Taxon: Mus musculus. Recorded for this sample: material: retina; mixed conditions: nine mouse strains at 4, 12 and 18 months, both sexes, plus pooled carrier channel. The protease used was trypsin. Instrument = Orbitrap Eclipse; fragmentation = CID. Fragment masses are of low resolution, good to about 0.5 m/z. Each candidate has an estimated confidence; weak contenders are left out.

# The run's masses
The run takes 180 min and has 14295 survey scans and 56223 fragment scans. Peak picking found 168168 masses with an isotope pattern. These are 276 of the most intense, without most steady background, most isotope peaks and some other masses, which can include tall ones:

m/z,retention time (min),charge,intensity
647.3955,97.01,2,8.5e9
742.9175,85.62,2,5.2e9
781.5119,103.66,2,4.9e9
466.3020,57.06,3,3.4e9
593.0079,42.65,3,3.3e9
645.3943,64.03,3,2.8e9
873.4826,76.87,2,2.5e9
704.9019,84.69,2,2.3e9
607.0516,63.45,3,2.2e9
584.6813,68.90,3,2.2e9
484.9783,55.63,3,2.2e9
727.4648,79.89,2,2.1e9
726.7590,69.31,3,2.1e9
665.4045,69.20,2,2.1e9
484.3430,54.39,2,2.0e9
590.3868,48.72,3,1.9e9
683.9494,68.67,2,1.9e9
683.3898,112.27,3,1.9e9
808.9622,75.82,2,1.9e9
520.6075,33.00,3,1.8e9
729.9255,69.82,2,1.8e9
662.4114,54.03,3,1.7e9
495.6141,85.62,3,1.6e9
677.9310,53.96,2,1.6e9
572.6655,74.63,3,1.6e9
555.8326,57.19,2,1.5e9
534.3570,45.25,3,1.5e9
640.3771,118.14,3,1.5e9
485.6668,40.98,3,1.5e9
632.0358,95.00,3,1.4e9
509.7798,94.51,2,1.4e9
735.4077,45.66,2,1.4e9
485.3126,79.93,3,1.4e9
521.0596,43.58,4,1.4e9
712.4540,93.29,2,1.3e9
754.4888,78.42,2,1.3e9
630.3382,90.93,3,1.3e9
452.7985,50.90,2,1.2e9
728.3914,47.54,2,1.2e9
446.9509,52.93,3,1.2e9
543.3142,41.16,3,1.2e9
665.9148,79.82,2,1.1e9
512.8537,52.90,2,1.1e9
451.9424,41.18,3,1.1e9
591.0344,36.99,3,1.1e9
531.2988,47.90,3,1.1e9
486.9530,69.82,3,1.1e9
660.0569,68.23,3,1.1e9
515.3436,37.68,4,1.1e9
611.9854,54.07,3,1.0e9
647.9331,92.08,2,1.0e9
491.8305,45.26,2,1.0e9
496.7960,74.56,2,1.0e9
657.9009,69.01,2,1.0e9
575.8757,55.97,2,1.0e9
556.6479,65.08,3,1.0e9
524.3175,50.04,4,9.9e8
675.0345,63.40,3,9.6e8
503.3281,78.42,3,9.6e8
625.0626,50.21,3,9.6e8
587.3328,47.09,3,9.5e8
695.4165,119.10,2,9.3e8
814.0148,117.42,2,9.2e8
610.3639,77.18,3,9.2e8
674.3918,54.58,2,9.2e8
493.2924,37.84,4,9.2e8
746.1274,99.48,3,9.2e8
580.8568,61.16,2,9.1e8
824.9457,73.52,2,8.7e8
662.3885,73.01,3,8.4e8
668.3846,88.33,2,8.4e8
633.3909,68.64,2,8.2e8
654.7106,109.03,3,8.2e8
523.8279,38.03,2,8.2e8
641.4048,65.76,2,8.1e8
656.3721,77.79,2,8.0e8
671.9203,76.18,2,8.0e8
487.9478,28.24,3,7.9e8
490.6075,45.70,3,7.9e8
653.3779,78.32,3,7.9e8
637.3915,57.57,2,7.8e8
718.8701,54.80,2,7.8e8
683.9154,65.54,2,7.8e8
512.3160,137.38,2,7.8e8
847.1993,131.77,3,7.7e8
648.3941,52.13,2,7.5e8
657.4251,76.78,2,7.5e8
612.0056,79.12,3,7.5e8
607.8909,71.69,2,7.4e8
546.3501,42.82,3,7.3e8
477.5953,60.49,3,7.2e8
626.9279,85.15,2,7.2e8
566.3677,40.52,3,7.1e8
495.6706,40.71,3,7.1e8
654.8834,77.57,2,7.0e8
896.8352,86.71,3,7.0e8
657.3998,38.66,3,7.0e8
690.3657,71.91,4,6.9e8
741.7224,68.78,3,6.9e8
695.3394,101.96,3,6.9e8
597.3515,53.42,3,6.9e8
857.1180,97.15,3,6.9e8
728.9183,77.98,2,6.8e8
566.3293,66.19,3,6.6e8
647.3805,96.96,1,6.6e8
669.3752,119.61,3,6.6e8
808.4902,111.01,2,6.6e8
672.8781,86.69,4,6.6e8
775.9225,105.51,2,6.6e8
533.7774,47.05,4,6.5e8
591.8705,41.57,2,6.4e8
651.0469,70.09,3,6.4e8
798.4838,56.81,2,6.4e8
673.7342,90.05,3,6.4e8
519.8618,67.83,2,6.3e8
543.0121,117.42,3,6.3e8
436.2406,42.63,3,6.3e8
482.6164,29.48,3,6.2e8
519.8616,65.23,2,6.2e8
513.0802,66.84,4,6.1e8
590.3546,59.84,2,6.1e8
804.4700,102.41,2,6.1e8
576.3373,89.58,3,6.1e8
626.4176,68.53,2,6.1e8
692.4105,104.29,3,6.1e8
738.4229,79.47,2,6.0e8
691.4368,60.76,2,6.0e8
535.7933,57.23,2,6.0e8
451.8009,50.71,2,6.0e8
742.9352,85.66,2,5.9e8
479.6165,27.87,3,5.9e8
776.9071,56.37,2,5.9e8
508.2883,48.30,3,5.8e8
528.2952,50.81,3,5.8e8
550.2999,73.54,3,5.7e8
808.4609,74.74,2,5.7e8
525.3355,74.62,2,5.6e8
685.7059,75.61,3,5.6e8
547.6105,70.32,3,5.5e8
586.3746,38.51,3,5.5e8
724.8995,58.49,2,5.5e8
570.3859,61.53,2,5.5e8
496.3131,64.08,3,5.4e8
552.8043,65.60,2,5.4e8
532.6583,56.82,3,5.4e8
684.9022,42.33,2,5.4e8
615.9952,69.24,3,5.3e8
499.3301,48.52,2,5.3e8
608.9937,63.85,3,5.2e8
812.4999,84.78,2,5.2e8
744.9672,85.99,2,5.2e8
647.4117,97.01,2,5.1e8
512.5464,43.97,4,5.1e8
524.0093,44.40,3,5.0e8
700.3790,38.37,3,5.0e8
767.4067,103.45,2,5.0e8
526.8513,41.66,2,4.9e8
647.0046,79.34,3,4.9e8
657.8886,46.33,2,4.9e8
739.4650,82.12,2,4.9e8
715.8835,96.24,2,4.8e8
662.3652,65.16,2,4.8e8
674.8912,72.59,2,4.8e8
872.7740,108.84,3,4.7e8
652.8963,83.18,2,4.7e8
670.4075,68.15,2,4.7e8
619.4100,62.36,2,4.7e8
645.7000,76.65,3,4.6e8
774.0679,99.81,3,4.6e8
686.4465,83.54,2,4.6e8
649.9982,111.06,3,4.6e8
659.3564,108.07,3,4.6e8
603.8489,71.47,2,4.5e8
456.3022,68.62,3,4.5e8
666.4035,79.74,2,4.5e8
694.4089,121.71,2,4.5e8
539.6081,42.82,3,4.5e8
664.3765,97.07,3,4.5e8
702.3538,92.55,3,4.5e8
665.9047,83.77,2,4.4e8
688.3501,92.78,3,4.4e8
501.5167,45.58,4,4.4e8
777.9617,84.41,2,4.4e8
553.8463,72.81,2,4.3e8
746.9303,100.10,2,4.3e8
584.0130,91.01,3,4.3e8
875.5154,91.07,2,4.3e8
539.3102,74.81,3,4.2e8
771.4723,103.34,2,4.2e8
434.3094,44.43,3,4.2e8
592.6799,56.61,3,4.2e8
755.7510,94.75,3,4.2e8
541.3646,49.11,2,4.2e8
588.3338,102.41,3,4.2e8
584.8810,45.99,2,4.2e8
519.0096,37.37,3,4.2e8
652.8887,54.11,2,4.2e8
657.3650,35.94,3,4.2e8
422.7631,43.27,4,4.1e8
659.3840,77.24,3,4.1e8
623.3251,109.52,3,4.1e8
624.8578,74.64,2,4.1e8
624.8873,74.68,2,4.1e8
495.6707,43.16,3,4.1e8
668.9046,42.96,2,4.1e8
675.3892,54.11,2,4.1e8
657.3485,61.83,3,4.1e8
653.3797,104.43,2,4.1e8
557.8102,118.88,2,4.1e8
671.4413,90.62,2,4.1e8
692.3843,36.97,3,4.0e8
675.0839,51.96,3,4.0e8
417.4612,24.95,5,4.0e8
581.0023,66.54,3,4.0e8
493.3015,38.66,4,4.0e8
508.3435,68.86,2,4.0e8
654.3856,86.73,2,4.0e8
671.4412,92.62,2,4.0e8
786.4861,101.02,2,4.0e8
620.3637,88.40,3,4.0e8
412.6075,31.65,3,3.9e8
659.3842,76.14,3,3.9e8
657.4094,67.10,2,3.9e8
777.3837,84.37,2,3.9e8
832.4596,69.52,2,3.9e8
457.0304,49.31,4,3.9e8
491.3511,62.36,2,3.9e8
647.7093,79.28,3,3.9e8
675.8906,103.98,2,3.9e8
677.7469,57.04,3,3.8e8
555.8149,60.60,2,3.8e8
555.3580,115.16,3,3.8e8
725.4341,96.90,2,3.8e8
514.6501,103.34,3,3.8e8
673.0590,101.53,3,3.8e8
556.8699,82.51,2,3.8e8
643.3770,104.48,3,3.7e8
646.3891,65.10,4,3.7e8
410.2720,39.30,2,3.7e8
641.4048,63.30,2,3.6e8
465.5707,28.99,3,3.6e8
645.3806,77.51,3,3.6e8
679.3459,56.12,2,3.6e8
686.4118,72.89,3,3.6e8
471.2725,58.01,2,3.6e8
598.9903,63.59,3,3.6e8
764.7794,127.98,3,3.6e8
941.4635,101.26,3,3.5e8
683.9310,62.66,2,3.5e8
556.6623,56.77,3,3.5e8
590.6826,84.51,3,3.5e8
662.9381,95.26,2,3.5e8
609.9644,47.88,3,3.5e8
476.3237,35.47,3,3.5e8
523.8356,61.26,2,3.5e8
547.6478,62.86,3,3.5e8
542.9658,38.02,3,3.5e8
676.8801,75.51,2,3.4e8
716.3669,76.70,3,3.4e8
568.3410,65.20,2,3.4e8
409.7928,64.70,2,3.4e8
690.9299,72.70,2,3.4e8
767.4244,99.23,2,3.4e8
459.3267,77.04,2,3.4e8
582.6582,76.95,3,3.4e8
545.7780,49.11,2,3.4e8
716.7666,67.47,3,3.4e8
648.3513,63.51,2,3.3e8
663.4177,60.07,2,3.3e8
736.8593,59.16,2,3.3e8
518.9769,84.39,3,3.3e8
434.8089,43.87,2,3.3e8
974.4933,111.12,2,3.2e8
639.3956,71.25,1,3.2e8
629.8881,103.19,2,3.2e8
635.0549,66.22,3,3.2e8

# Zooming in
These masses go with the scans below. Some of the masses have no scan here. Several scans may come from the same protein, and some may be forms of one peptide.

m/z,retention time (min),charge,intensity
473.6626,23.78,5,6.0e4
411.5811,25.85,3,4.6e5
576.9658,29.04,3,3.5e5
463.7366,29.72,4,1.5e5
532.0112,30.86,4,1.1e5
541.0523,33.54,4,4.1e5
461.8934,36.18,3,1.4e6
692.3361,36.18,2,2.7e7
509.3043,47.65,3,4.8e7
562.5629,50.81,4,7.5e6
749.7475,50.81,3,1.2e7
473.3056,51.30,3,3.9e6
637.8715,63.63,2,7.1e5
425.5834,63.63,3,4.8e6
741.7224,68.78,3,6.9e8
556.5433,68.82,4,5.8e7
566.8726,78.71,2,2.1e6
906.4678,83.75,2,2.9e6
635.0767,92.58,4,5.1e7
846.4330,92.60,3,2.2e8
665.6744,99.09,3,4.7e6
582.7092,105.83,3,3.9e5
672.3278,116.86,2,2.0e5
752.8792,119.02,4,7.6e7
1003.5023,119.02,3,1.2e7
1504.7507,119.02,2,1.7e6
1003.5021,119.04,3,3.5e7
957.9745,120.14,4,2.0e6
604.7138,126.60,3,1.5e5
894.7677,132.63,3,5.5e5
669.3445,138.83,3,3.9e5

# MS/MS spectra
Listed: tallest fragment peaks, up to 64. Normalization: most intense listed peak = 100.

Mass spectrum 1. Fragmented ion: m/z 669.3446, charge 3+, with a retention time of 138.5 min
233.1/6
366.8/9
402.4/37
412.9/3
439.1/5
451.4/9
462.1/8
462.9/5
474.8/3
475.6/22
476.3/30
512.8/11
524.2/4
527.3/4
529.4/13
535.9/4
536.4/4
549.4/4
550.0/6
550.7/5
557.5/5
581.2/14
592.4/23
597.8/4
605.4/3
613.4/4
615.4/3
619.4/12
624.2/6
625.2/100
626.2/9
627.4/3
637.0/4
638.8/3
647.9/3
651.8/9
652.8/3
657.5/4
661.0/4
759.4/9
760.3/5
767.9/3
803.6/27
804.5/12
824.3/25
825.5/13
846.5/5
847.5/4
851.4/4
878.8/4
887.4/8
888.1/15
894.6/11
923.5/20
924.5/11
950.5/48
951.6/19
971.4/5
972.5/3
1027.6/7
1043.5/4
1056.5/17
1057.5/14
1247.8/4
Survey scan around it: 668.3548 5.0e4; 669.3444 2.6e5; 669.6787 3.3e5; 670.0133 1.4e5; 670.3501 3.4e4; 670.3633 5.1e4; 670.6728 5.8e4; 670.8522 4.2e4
Top hit: [+304.2071]-GQELAFPLSPDWQVD, 90%
Matched peaks:
ion	m/z
y2	233.1
y6	759.4
y7	846.5
y9	1056.5
b3	619.4
b4++	366.8
b5	803.6
b5++	402.4
b6	950.5
b8++	581.2
b9	1247.8
b13++	887.4
b9-H2O++	615.4
y6 M+1	760.3
b5 M+1	804.5
b6 M+1	951.6
y9 M+1	1057.5

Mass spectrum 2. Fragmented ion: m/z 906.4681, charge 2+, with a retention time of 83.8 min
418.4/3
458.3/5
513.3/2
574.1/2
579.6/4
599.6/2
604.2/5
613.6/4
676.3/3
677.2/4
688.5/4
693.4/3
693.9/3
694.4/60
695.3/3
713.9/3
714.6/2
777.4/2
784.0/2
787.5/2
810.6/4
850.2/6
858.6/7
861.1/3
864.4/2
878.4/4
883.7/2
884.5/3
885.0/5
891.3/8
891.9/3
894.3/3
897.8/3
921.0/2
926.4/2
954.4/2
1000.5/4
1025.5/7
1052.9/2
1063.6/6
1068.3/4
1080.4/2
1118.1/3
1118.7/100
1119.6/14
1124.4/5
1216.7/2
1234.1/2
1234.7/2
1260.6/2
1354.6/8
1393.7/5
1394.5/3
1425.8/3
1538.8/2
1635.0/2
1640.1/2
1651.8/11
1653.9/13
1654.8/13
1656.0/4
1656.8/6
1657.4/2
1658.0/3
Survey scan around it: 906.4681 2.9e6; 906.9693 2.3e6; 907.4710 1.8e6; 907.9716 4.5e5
Top hit: [+304.2071]-NC[+57.0215]DPYAVTEAIVR, 99%
Matched peaks:
ion	m/z
y4	458.3
y6	688.5
y7	787.5
y8	858.6
y10	1118.7
y12	1393.7
b3	694.4
b5	954.4
b6	1025.5
b9	1354.6
b10	1425.8
b11	1538.8
y11-NH3	1216.7
b3-H2O	676.3
b3-NH3	677.2
b3 M+1	695.3
y10 M+1	1119.6

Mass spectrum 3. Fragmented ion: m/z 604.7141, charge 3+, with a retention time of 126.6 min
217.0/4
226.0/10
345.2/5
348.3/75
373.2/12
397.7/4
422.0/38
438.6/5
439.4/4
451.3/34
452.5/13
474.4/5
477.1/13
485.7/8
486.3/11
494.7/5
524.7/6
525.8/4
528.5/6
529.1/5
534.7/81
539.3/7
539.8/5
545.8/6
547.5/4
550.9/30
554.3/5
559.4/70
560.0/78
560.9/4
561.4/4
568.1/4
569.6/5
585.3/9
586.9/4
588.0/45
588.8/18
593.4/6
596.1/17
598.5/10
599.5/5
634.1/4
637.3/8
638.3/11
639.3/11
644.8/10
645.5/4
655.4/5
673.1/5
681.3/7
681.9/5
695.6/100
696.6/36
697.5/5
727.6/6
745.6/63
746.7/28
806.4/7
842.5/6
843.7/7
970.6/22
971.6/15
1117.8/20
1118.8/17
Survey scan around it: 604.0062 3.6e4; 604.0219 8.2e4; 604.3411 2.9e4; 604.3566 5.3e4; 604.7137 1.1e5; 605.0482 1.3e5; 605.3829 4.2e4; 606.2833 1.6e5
Top hit: [+304.2071]-LLLTPQFPFK[+304.2071], 99%
Matched peaks:
ion	m/z
y1	451.3
y2	598.5
y3	695.6
y3++	348.3
y6++	534.7
y7++	585.3
b4	745.6
b5++	422.0
b7	1117.8
b7++	559.4
b4-H2O	727.6
y5++ or b6++	486.3
y5 or b6	970.6
y1 M+1	452.5
y2 M+1	599.5
y3 M+1	696.6
b4 M+1	746.7
b7 M+1	1118.8

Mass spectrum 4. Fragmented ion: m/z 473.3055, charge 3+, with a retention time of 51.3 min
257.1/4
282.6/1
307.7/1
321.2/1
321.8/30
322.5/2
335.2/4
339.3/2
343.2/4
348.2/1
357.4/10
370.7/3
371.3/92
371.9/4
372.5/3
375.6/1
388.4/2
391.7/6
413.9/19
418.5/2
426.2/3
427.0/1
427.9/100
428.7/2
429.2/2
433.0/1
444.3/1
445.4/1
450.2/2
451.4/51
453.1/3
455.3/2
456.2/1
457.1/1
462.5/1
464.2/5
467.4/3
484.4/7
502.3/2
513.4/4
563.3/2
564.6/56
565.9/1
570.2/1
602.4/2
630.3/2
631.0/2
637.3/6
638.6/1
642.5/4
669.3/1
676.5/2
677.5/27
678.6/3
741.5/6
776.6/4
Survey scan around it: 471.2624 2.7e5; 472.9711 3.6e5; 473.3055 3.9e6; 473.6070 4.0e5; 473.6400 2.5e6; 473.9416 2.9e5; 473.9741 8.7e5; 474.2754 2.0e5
Top hit: [+304.2071]-AHEVILK[+304.2071], 98%
Matched peaks:
ion	m/z
y1	451.4
y2	564.6
y3	677.5
y4	776.6
b2	513.4
b3	642.5
b3++	321.8
b4	741.5
b4++	371.3
b5++	427.9
b6++	484.4
y3 M+1	678.6

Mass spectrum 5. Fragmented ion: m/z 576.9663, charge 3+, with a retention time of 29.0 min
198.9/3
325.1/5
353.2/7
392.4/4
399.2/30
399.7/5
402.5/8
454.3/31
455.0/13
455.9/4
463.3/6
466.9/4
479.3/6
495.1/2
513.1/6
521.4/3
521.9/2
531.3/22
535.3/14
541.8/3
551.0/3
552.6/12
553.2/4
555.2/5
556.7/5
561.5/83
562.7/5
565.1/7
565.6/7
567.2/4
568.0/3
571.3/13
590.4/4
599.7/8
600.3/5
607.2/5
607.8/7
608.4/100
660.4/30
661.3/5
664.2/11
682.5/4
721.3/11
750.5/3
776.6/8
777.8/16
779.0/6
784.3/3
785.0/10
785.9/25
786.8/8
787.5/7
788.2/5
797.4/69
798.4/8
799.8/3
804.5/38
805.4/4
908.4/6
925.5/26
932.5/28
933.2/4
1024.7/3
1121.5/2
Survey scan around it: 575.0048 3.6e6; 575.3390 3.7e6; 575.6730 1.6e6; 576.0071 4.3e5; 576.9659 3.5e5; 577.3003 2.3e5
Top hit: [+304.2071]-SSEPVQHEENIR, 99%
Matched peaks:
ion	m/z
y4	531.3
y5	660.4
y6	797.4
y6++	399.2
y7	925.5
y7++	463.3
y8	1024.7
y9	1121.5
y9++	561.5
b2	479.3
b3	608.4
b5	804.5
b6	932.5
b6++	466.9
b7++	535.3
b8++	599.7
b9++	664.2
b10++	721.3
b11++	777.8
y7-NH3	908.4
y7-H2O++	454.3
b3-H2O	590.4
prec-H2O+++	571.3
y5 M+1	661.3
y6 M+1	798.4
b5 M+1	805.4

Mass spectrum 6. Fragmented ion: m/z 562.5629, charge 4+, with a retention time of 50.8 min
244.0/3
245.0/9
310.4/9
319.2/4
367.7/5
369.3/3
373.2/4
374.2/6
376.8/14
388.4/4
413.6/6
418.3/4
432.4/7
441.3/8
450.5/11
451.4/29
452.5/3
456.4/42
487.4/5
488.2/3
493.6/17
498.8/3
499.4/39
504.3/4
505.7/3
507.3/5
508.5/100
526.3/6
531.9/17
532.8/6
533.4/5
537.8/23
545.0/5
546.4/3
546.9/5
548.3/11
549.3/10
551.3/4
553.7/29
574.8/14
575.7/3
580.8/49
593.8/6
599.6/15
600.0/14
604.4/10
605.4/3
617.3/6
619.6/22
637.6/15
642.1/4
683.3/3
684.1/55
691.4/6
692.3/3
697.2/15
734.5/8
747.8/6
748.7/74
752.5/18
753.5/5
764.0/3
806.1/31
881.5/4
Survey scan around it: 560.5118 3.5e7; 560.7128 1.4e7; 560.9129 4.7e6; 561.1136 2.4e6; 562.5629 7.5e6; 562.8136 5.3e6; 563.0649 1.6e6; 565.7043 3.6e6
Top hit: [+304.2071]-IDASK[+304.2071]NEEDEGK[+304.2071], 99%
Matched peaks:
ion	m/z
y1	451.4
y2	508.5
y3	637.6
y4	752.5
y4++	376.8
y5	881.5
y5++	441.3
b1	418.3
b2	533.4
b3	604.4
b6++	619.6
b7++	684.1
b8++	748.7
b9++	806.1
y4-H2O	734.5
y1 M+1	452.5
b3 M+1	605.4
y4 M+1	753.5

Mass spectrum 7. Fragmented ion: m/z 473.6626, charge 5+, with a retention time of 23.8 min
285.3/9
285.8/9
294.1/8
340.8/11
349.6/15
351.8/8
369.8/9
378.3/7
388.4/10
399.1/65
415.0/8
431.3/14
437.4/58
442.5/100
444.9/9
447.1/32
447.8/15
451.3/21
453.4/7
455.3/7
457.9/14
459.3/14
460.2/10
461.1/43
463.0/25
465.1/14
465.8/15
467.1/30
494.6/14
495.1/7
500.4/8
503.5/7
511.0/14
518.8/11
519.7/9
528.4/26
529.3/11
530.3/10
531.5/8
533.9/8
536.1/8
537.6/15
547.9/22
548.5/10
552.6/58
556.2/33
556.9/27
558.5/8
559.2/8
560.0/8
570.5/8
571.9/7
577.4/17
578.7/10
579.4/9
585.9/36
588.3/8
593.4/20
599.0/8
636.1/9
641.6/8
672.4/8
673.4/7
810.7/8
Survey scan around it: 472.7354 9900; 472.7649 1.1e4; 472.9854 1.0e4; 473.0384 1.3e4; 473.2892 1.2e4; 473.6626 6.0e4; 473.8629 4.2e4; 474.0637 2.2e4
Top hit: [+304.2071]-HQQGQGDDSSHK[+304.2071]K[+304.2071], 95%
Matched peaks:
ion	m/z
y1	451.3
y6+++	437.4
b2++	285.8
b4++	378.3
b7++	528.4
b8++	585.9

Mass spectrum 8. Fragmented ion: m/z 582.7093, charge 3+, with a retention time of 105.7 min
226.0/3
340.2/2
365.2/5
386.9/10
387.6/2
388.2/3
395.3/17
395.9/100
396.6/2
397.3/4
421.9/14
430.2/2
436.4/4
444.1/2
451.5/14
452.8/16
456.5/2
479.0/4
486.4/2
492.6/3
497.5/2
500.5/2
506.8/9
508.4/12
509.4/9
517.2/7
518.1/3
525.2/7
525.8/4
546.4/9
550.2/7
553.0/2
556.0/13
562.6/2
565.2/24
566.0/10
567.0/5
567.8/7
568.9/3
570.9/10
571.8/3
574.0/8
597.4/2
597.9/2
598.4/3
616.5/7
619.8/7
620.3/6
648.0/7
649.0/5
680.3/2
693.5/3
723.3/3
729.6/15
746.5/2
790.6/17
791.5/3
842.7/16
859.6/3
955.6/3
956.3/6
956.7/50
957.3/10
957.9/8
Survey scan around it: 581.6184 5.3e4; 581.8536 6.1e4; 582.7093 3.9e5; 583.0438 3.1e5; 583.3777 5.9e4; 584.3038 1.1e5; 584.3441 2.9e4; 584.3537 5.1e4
Top hit: [+304.2071]-VLVLLNPQGGK[+304.2071], 99%
Matched peaks:
ion	m/z
y1	451.5
y2	508.4
y4	693.5
y5	790.6
y5++	395.9
y6++	452.8
b3	616.5
b4	729.6
b5	842.7
b5++	421.9
b6	956.7
b6++	479.0
y5 M+1	791.5

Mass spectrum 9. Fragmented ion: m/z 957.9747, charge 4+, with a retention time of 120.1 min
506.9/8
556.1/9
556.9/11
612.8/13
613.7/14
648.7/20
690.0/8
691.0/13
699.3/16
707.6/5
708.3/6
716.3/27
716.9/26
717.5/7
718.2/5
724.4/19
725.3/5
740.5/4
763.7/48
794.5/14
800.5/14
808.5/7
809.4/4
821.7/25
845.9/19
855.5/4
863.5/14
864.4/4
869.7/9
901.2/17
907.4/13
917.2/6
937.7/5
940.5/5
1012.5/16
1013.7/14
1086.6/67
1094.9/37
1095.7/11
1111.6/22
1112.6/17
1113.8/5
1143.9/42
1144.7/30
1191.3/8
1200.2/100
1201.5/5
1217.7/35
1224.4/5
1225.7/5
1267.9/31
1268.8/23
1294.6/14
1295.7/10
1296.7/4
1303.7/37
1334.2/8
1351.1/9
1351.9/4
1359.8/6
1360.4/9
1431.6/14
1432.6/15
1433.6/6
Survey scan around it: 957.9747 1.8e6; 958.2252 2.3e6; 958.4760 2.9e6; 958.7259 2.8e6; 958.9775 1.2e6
Top hit: [+304.2071]-VC[+57.0215]EDFGVIATFDPK[+304.2071]PIPGNWNGAGC[+57.0215]HTNF, 90%
Matched peaks:
ion	m/z
y8	863.5
y13	1431.6
y13++	716.3
y15++	821.7
y18++	1143.9
y20++	1267.9
y22++	1359.8
b4	808.5
b6	1012.5
b7	1111.6
b14++	1094.9
b4 M+1	809.4
y8 M+1	864.4
b7 M+1	1112.6
y13 M+1	1432.6

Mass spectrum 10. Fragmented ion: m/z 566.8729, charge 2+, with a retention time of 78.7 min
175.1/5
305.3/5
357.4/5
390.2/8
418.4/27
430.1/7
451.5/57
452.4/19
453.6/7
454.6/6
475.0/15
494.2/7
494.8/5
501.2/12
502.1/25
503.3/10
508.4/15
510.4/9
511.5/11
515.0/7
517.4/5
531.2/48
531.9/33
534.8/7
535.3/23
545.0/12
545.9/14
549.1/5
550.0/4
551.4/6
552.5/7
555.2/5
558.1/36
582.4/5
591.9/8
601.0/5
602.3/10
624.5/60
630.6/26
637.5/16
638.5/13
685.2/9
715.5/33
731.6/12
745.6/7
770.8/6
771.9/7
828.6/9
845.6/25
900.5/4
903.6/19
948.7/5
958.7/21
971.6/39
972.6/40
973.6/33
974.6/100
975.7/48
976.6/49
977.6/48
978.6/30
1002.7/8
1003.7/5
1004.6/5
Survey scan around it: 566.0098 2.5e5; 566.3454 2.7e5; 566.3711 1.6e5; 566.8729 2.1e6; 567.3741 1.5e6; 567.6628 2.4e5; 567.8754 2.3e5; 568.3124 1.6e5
Top hit: [+304.2071]-LLVTNLR, 98%
Matched peaks:
ion	m/z
y1	175.1
y5	602.3
y6	715.5
b1	418.4
b3	630.6
b4	731.6
b5	845.6
b6	958.7
b5-NH3	828.6
prec-H2O++	558.1

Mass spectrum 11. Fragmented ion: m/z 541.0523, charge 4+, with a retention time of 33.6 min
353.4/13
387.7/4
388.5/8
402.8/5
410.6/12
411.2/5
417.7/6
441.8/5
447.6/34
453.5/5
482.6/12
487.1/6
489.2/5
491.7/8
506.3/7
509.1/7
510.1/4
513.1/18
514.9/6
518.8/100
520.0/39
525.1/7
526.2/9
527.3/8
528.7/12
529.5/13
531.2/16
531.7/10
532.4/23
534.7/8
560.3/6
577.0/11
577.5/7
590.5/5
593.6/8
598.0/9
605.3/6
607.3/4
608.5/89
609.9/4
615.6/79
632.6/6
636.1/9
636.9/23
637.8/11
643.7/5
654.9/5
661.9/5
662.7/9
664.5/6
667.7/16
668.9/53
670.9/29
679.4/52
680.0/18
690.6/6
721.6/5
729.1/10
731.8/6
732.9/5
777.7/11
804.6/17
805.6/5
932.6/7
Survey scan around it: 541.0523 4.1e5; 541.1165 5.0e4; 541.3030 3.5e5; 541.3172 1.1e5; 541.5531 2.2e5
Compared with scan 5, this peptide measures about 432.30 Da heavier. Shared peaks include that scan's b3, b5, b6, b9++ and b10++. Moved by the same mass, divided by the ion's charge: scan 5's y6++ to 615.6 (y7++ here), y7++ to 679.4 (y8++ here).
Top hit: [+304.2071]-SSEPVQHEENIRK[+304.2071], 98%
Matched peaks:
ion	m/z
y2	607.3
y5++	482.6
y7++	615.6
y8++	679.4
y9++	729.1
y10+++	518.8
b3	608.5
b5	804.6
b6	932.6
b9++	664.5
b10++	721.6
y10++ or b11++	777.7
b5 M+1	805.6

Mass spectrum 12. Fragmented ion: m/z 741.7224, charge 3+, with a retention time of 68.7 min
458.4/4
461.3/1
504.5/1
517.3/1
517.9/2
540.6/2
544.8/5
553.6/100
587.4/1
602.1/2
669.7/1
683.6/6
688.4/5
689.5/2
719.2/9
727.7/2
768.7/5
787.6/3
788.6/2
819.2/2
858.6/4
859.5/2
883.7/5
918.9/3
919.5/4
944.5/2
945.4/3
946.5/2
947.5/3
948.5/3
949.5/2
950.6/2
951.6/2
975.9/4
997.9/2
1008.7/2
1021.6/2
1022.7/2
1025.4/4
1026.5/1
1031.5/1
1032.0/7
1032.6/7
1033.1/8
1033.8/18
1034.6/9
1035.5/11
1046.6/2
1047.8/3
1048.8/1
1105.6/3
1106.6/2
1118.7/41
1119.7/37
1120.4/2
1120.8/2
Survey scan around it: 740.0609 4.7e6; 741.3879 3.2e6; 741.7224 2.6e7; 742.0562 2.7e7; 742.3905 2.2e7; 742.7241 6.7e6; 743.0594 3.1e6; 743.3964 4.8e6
Relative to scan 2, the neutral mass is about 411.22 Da heavier. Recurring here: scan 2's y4, y7, y8 and y10. Moved by the same mass: scan 2's b3 to 1105.6 (b7 here).
Top hit: [+304.2071]-RPSANC[+57.0215]DPYAVTEAIVR, 99%
Matched peaks:
ion	m/z
y4	458.4
y7	787.6
y8	858.6
y10	1118.7
b7	1105.6
b7++	553.6
b9++	683.6
b10++	719.2
b12++	819.2
b13++	883.7
y7 M+1	788.6
y8 M+1	859.5
b7 M+1	1106.6
y10 M+1	1119.7

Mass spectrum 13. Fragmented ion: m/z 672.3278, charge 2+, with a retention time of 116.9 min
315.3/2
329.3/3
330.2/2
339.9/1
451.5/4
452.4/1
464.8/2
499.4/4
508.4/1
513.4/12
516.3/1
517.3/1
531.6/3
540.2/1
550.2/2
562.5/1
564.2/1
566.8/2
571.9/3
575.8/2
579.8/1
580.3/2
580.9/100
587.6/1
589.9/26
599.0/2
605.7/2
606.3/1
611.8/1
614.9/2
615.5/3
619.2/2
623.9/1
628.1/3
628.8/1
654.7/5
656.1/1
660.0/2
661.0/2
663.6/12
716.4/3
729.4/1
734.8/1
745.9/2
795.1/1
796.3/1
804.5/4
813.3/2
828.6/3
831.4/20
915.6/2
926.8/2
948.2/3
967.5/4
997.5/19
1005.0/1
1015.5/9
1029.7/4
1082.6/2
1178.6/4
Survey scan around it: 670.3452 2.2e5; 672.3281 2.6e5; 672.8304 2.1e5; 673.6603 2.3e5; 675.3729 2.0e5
Top hit: [+304.2071]-FYTDPSYF, 99%
Matched peaks:
ion	m/z
y2	329.3
y4	513.4
y5	628.1
b2	615.5
b3	716.4
b4	831.4
b6	1015.5
b7	1178.6
b6-H2O	997.5
prec-H2O++	663.6

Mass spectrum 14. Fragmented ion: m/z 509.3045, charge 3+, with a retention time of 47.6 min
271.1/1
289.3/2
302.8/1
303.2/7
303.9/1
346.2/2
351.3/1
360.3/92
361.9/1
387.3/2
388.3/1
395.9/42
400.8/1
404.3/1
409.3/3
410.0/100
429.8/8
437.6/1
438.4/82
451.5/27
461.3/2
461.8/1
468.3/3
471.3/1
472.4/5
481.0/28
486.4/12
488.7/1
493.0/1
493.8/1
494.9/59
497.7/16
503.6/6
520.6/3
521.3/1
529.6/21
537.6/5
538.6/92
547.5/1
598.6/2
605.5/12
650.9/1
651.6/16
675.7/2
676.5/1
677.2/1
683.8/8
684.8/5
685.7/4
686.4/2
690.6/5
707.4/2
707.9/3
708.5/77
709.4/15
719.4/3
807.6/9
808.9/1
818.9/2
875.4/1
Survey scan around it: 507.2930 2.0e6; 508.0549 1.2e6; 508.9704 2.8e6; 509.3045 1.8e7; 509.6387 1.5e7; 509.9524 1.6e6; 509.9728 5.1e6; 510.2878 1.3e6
Top hit: [+304.2071]-YHNVGLSK[+304.2071], 99%
Matched peaks:
ion	m/z
y1	451.5
y3	651.6
y4	708.5
y5	807.6
b1	468.3
b2	605.5
b2++	303.2
b3	719.4
b3++	360.3
b4++	410.0
b5++	438.4
b6++	494.9
y4-H2O	690.6
b7-H2O++	529.6
b7++ or y2	538.6
prec-H2O+++	503.6
y4 M+1	709.4

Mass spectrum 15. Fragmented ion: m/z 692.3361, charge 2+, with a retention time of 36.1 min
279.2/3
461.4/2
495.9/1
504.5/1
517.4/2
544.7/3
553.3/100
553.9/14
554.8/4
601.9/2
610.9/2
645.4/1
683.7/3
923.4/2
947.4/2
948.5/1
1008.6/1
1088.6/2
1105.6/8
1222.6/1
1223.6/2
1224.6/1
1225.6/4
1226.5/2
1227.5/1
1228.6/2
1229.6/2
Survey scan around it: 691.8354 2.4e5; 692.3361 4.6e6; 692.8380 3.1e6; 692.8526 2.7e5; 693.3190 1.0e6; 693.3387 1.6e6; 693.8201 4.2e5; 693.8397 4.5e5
Against scan 12, the neutral mass is about 839.49 Da lighter. Recurring here: that scan's b7 and b7++. Shifted by that mass: that scan's y10 to 279.2 (y2 here).
Top hit: [+304.2071]-RPSANC[+57.0215]DPY, 99%
Matched peaks:
ion	m/z
y2	279.2
b3	645.4
b7	1105.6
b7++	553.3
b8++	601.9

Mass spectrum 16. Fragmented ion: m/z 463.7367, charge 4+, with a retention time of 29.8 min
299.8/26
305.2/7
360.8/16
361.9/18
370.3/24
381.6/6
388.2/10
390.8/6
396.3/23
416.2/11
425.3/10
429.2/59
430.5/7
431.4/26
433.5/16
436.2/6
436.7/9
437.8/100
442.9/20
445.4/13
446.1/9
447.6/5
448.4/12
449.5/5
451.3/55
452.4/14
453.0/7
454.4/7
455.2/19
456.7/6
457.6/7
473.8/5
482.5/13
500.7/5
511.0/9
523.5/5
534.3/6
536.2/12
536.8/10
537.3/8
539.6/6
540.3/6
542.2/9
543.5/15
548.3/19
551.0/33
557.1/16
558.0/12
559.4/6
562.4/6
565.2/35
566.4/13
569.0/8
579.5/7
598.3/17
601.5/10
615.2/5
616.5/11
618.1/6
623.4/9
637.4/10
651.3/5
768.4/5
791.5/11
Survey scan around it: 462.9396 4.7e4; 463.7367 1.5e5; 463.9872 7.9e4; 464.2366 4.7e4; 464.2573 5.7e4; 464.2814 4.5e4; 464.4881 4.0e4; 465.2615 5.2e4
Top hit: [+304.2071]-C[+57.0215]WTHSHC[+57.0215]QK[+304.2071], 95%
Matched peaks:
ion	m/z
y1	451.3
y2	579.5
y3++	370.3
y5++	482.5
y6++	551.0
y7++	601.5
b2	651.3
b4++	445.4
b7++	637.4
y2-NH3	562.4
a2	623.4
y1 M+1	452.4

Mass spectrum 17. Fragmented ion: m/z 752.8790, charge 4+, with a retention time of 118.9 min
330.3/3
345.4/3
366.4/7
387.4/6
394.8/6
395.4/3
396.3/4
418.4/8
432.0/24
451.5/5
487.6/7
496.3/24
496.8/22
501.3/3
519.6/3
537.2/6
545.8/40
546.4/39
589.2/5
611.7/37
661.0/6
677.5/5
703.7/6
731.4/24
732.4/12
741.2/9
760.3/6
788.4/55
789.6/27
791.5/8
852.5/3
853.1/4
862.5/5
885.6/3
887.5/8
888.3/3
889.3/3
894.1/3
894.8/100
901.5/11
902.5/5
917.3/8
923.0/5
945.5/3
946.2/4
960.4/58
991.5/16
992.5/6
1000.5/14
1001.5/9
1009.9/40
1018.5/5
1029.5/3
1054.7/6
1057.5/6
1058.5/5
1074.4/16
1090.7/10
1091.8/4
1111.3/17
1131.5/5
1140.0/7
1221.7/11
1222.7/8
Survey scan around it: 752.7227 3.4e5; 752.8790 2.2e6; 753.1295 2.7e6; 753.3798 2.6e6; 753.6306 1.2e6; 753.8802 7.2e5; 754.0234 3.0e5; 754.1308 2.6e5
Top hit: [+304.2071]-ITGTNAEVMPAQWEFQIGPC[+57.0215]EGIR, 99%
Matched peaks:
ion	m/z
y3	345.4
y6	731.4
y7	788.4
y7++	394.8
y8	901.5
y9	1029.5
y15++	894.8
y16++	960.4
y17++	1009.9
y18++	1074.4
b1	418.4
b4	677.5
b5	791.5
b6	862.5
b6++	432.0
b7	991.5
b8	1090.7
b8++	545.8
b9	1221.7
b13++	852.5
b16++	1054.7
b17++	1111.3
y17-H2O++	1000.5
y6 M+1	732.4
y7 M+1	789.6
y8 M+1	902.5
b7 M+1	992.5
b8 M+1	1091.8
b9 M+1	1222.7

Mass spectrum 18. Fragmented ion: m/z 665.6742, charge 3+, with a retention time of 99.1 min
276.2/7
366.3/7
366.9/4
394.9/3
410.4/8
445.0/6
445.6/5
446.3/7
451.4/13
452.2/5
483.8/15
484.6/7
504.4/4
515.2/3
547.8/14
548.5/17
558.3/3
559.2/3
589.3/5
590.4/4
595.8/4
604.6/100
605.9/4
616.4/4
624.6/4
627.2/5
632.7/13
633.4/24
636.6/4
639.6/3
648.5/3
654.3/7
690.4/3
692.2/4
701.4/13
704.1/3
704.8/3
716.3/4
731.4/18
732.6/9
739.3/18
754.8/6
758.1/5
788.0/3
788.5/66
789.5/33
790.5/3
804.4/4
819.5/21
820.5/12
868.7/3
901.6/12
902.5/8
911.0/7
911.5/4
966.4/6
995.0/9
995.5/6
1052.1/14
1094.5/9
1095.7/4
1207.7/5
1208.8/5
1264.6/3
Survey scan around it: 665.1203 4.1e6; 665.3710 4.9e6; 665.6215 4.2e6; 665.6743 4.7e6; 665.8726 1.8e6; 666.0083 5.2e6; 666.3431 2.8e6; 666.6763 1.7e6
Relative to scan 17, the neutral mass is about 1013.49 Da lighter. The peaks in common include scan 17's y6, y7, y7++ and y8. Shifted by that mass, divided by the ion's charge: that scan's b16++ to 547.8 (b6++ here), b17++ to 604.6 (b7++ here).
Top hit: [+304.2071]-AQWEFQIGPC[+57.0215]EGIR, 99%
Matched peaks:
ion	m/z
y6	731.4
y6++	366.3
y7	788.5
y7++	394.9
y8	901.6
y8++	451.4
b2	504.4
b3	690.4
b4	819.5
b4++	410.4
b5++	483.8
b6	1094.5
b6++	547.8
b7	1207.7
b7++	604.6
b8++	632.7
y5-H2O	616.4
y6 M+1	732.6
y7 M+1	789.5
b4 M+1	820.5
y8 M+1	902.5
b6 M+1	1095.7

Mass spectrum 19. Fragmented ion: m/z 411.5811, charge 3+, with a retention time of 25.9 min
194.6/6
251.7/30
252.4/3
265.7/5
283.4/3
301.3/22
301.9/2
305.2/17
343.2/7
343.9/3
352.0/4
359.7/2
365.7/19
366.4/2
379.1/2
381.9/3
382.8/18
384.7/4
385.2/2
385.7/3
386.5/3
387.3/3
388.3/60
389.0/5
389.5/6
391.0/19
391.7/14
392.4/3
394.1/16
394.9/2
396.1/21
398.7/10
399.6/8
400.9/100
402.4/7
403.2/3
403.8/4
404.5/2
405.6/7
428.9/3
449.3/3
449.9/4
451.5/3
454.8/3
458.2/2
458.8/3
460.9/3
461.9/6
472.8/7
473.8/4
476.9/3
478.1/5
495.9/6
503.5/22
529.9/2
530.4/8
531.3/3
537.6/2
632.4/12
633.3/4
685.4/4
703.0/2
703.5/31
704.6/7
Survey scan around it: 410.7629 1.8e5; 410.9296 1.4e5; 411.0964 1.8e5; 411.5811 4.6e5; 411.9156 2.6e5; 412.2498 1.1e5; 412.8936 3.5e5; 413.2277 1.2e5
Top hit: K[+304.2071]PAETNLR, 90%
Matched peaks:
ion	m/z
y3	402.4
y4	503.5
y5	632.4
y6	703.5
y7++	400.9
b3++	301.3
b4++	365.7
y5 M+1	633.3
y6 M+1	704.6

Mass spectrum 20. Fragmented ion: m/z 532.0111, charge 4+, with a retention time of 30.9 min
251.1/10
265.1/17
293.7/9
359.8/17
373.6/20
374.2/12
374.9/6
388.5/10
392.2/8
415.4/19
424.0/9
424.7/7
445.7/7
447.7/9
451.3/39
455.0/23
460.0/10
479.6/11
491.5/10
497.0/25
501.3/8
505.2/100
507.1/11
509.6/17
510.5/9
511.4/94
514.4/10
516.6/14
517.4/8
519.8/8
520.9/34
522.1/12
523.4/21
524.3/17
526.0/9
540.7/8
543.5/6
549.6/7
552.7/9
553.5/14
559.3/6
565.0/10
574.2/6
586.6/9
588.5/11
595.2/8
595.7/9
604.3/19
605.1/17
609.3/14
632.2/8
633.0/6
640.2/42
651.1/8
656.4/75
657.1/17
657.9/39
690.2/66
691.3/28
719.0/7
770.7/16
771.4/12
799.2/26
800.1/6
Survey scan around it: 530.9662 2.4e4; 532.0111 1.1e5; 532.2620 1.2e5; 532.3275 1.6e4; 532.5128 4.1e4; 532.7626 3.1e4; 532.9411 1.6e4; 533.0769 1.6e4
Top hit: [+304.2071]-SHGC[+57.0215]TAEGLC[+57.0215]C[+57.0215]HK[+304.2071], 99%
Matched peaks:
ion	m/z
y1	451.3
y2	588.5
y3++	374.9
y7++	604.3
y8++	640.2
y9++	690.2
y10++	770.7
y11++	799.2
b1	392.2
b3++	293.7
b6++	460.0
b8++	552.7
b9++	609.3
a2	501.3
y5++ or b2-H2O	511.4

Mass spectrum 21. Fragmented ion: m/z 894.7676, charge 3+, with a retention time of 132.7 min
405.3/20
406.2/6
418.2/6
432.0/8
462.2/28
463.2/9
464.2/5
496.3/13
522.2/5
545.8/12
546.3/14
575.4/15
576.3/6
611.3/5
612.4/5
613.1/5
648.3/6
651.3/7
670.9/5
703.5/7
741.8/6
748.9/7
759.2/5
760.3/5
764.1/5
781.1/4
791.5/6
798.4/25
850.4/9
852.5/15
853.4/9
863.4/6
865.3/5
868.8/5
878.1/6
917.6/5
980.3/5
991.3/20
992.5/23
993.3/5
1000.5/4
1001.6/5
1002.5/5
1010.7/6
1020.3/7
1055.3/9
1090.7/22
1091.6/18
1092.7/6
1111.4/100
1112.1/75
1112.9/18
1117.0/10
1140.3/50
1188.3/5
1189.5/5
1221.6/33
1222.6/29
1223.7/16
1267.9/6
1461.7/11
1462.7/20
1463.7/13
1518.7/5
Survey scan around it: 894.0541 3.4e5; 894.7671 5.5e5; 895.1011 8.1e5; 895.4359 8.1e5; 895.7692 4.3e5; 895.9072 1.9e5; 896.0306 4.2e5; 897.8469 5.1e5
Against scan 17, this peptide measures about 326.21 Da lighter. Recurring here: that scan's b1, b5, b8, b8++, b9, b13++ and b17++. Moved by the same mass: that scan's y6 to 405.3 (y3 here), y7 to 462.2 (y4 here), y8 to 575.4 (y5 here), y9 to 703.5 (y6 here).
Top hit: [+304.2071]-ITGTNAEVMPAQWEFQIGPC[+57.0215]E, 99%
Matched peaks:
ion	m/z
y3	405.3
y4	462.2
y5	575.4
y6	703.5
y7	850.4
y12	1461.7
b1	418.2
b5	791.5
b7++	496.3
b8	1090.7
b8++	545.8
b9	1221.6
b13++	852.5
b17++	1111.4
b19++	1188.3
y3 M+1	406.2
y4 M+1	463.2
b8 M+1	1091.6
b9 M+1	1222.6

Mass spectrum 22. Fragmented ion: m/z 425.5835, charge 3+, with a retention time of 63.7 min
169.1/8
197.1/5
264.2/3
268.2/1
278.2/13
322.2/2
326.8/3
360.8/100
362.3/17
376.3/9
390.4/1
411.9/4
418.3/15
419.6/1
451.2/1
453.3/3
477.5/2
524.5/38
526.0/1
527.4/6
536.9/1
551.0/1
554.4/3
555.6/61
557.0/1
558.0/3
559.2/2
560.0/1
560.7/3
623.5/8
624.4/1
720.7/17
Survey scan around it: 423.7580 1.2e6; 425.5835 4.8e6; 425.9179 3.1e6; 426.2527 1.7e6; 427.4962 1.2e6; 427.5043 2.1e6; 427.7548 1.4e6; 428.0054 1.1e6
Top hit: [+304.2071]-LHPVAMFR, 99%
Matched peaks:
ion	m/z
y3	453.3
y4	524.5
y5	623.5
y6	720.7
y6++	360.8
b1	418.3
b2	555.6
b2++	278.2
b3++	326.8
b4++	376.3
b5++	411.9
b6++	477.5
a2	527.4
y5 M+1	624.4

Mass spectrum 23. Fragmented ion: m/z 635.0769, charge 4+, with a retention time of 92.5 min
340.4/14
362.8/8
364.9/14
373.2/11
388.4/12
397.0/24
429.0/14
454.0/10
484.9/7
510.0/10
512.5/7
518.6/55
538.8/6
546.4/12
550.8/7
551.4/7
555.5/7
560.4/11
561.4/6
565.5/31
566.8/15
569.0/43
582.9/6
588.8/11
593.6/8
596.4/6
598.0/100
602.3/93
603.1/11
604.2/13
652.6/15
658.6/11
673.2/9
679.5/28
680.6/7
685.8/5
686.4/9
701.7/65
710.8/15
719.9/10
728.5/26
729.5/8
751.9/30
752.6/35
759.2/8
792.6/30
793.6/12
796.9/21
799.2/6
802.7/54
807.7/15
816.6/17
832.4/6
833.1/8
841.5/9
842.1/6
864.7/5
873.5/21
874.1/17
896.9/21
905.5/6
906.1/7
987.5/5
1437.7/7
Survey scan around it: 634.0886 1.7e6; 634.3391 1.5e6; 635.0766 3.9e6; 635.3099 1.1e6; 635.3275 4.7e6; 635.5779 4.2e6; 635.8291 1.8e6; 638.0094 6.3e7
Top hit: [+304.2071]-TC[+57.0215]LLNETGDEPFQYK[+304.2071]N, 99%
Matched peaks:
ion	m/z
y2	565.5
y3	728.5
y3++	364.9
y4++	429.0
y8++	673.2
y9++	701.7
y10++	751.9
y11++	816.6
y12++	873.5
b3	679.5
b4	792.6
b4++	397.0
b5++	454.0
b6++	518.6
b7++	569.0
b10	1437.7
b12++	841.5
b13++	905.5
y11-H2O++	807.7
y12-H2O++	864.7
b11-H2O++	759.2
b3 M+1	680.6
y3 M+1	729.5
b4 M+1	793.6

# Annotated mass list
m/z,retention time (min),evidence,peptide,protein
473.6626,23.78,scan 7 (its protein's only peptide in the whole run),[+304.2071]-HQQGQGDDSSHK[+304.2071]K[+304.2071],Dyrk1a (rests on one peptide)
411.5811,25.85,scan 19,K[+304.2071]PAETNLR,Glul
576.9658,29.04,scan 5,[+304.2071]-SSEPVQHEENIR,Tjp2
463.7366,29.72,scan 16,[+304.2071]-C[+57.0215]WTHSHC[+57.0215]QK[+304.2071],Insr
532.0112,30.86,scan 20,[+304.2071]-SHGC[+57.0215]TAEGLC[+57.0215]C[+57.0215]HK[+304.2071],Insr
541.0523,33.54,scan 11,[+304.2071]-SSEPVQHEENIRK[+304.2071],Tjp2
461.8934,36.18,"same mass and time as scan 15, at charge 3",[+304.2071]-RPSANC[+57.0215]DPY,Glul
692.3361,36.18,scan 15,[+304.2071]-RPSANC[+57.0215]DPY,Glul
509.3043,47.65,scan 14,[+304.2071]-YHNVGLSK[+304.2071],Hnrnpd
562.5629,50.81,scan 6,[+304.2071]-IDASK[+304.2071]NEEDEGK[+304.2071],a variant or close relative of Hnrnpd
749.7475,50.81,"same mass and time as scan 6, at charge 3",[+304.2071]-IDASK[+304.2071]NEEDEGK[+304.2071],a variant or close relative of Hnrnpd
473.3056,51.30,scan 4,[+304.2071]-AHEVILK[+304.2071],Gstt1
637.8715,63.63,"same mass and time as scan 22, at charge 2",[+304.2071]-LHPVAMFR,Glul
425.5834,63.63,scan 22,[+304.2071]-LHPVAMFR,Glul
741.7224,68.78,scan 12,[+304.2071]-RPSANC[+57.0215]DPYAVTEAIVR,Glul
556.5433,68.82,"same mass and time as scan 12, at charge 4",[+304.2071]-RPSANC[+57.0215]DPYAVTEAIVR,Glul
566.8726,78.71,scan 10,[+304.2071]-LLVTNLR,Bbs5
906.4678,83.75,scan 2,[+304.2071]-NC[+57.0215]DPYAVTEAIVR,Glul
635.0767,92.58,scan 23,[+304.2071]-TC[+57.0215]LLNETGDEPFQYK[+304.2071]N,Glul
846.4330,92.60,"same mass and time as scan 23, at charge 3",[+304.2071]-TC[+57.0215]LLNETGDEPFQYK[+304.2071]N,Glul
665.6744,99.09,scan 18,[+304.2071]-AQWEFQIGPC[+57.0215]EGIR,Glul
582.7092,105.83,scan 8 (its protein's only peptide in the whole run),[+304.2071]-VLVLLNPQGGK[+304.2071],Sphk1 (rests on one peptide)
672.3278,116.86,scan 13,[+304.2071]-FYTDPSYF,Wasf3
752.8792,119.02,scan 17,[+304.2071]-ITGTNAEVMPAQWEFQIGPC[+57.0215]EGIR,Glul
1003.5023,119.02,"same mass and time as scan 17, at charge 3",[+304.2071]-ITGTNAEVMPAQWEFQIGPC[+57.0215]EGIR,Glul
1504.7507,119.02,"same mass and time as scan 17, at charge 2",[+304.2071]-ITGTNAEVMPAQWEFQIGPC[+57.0215]EGIR,Glul
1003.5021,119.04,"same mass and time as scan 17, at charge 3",[+304.2071]-ITGTNAEVMPAQWEFQIGPC[+57.0215]EGIR,Glul
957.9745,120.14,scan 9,[+304.2071]-VC[+57.0215]EDFGVIATFDPK[+304.2071]PIPGNWNGAGC[+57.0215]HTNF,Glul
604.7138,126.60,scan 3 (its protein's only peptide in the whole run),[+304.2071]-LLLTPQFPFK[+304.2071],Orc3 (rests on one peptide)
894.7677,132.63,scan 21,[+304.2071]-ITGTNAEVMPAQWEFQIGPC[+57.0215]E,Glul
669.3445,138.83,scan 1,[+304.2071]-GQELAFPLSPDWQVD,Eef1g

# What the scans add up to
- Scans 2, 9, 12, 15, 17, 18, 19, 21, 22 and 23: 10 peptides of Glutamine synthetase (Glul, P15105). These scans cover residues 79-86, 107-114, 190-213, 228-256 and 341-373 of its 373 residues.
- Scans 5 and 11: 2 peptides of Tight junction protein 2 (Tjp2, Q9Z0U1). These scans cover residues 934-946 of its 1167 residues.
- Scans 6 and 14: 2 peptides of Heterogeneous nuclear ribonucleoprotein D0 (Hnrnpd, Q60668) or of its close relatives.
- Scans 16 and 20: 2 peptides of Insulin receptor (Insr, P15208). These scans cover residues 209-217 and 225-237 of its 1372 residues.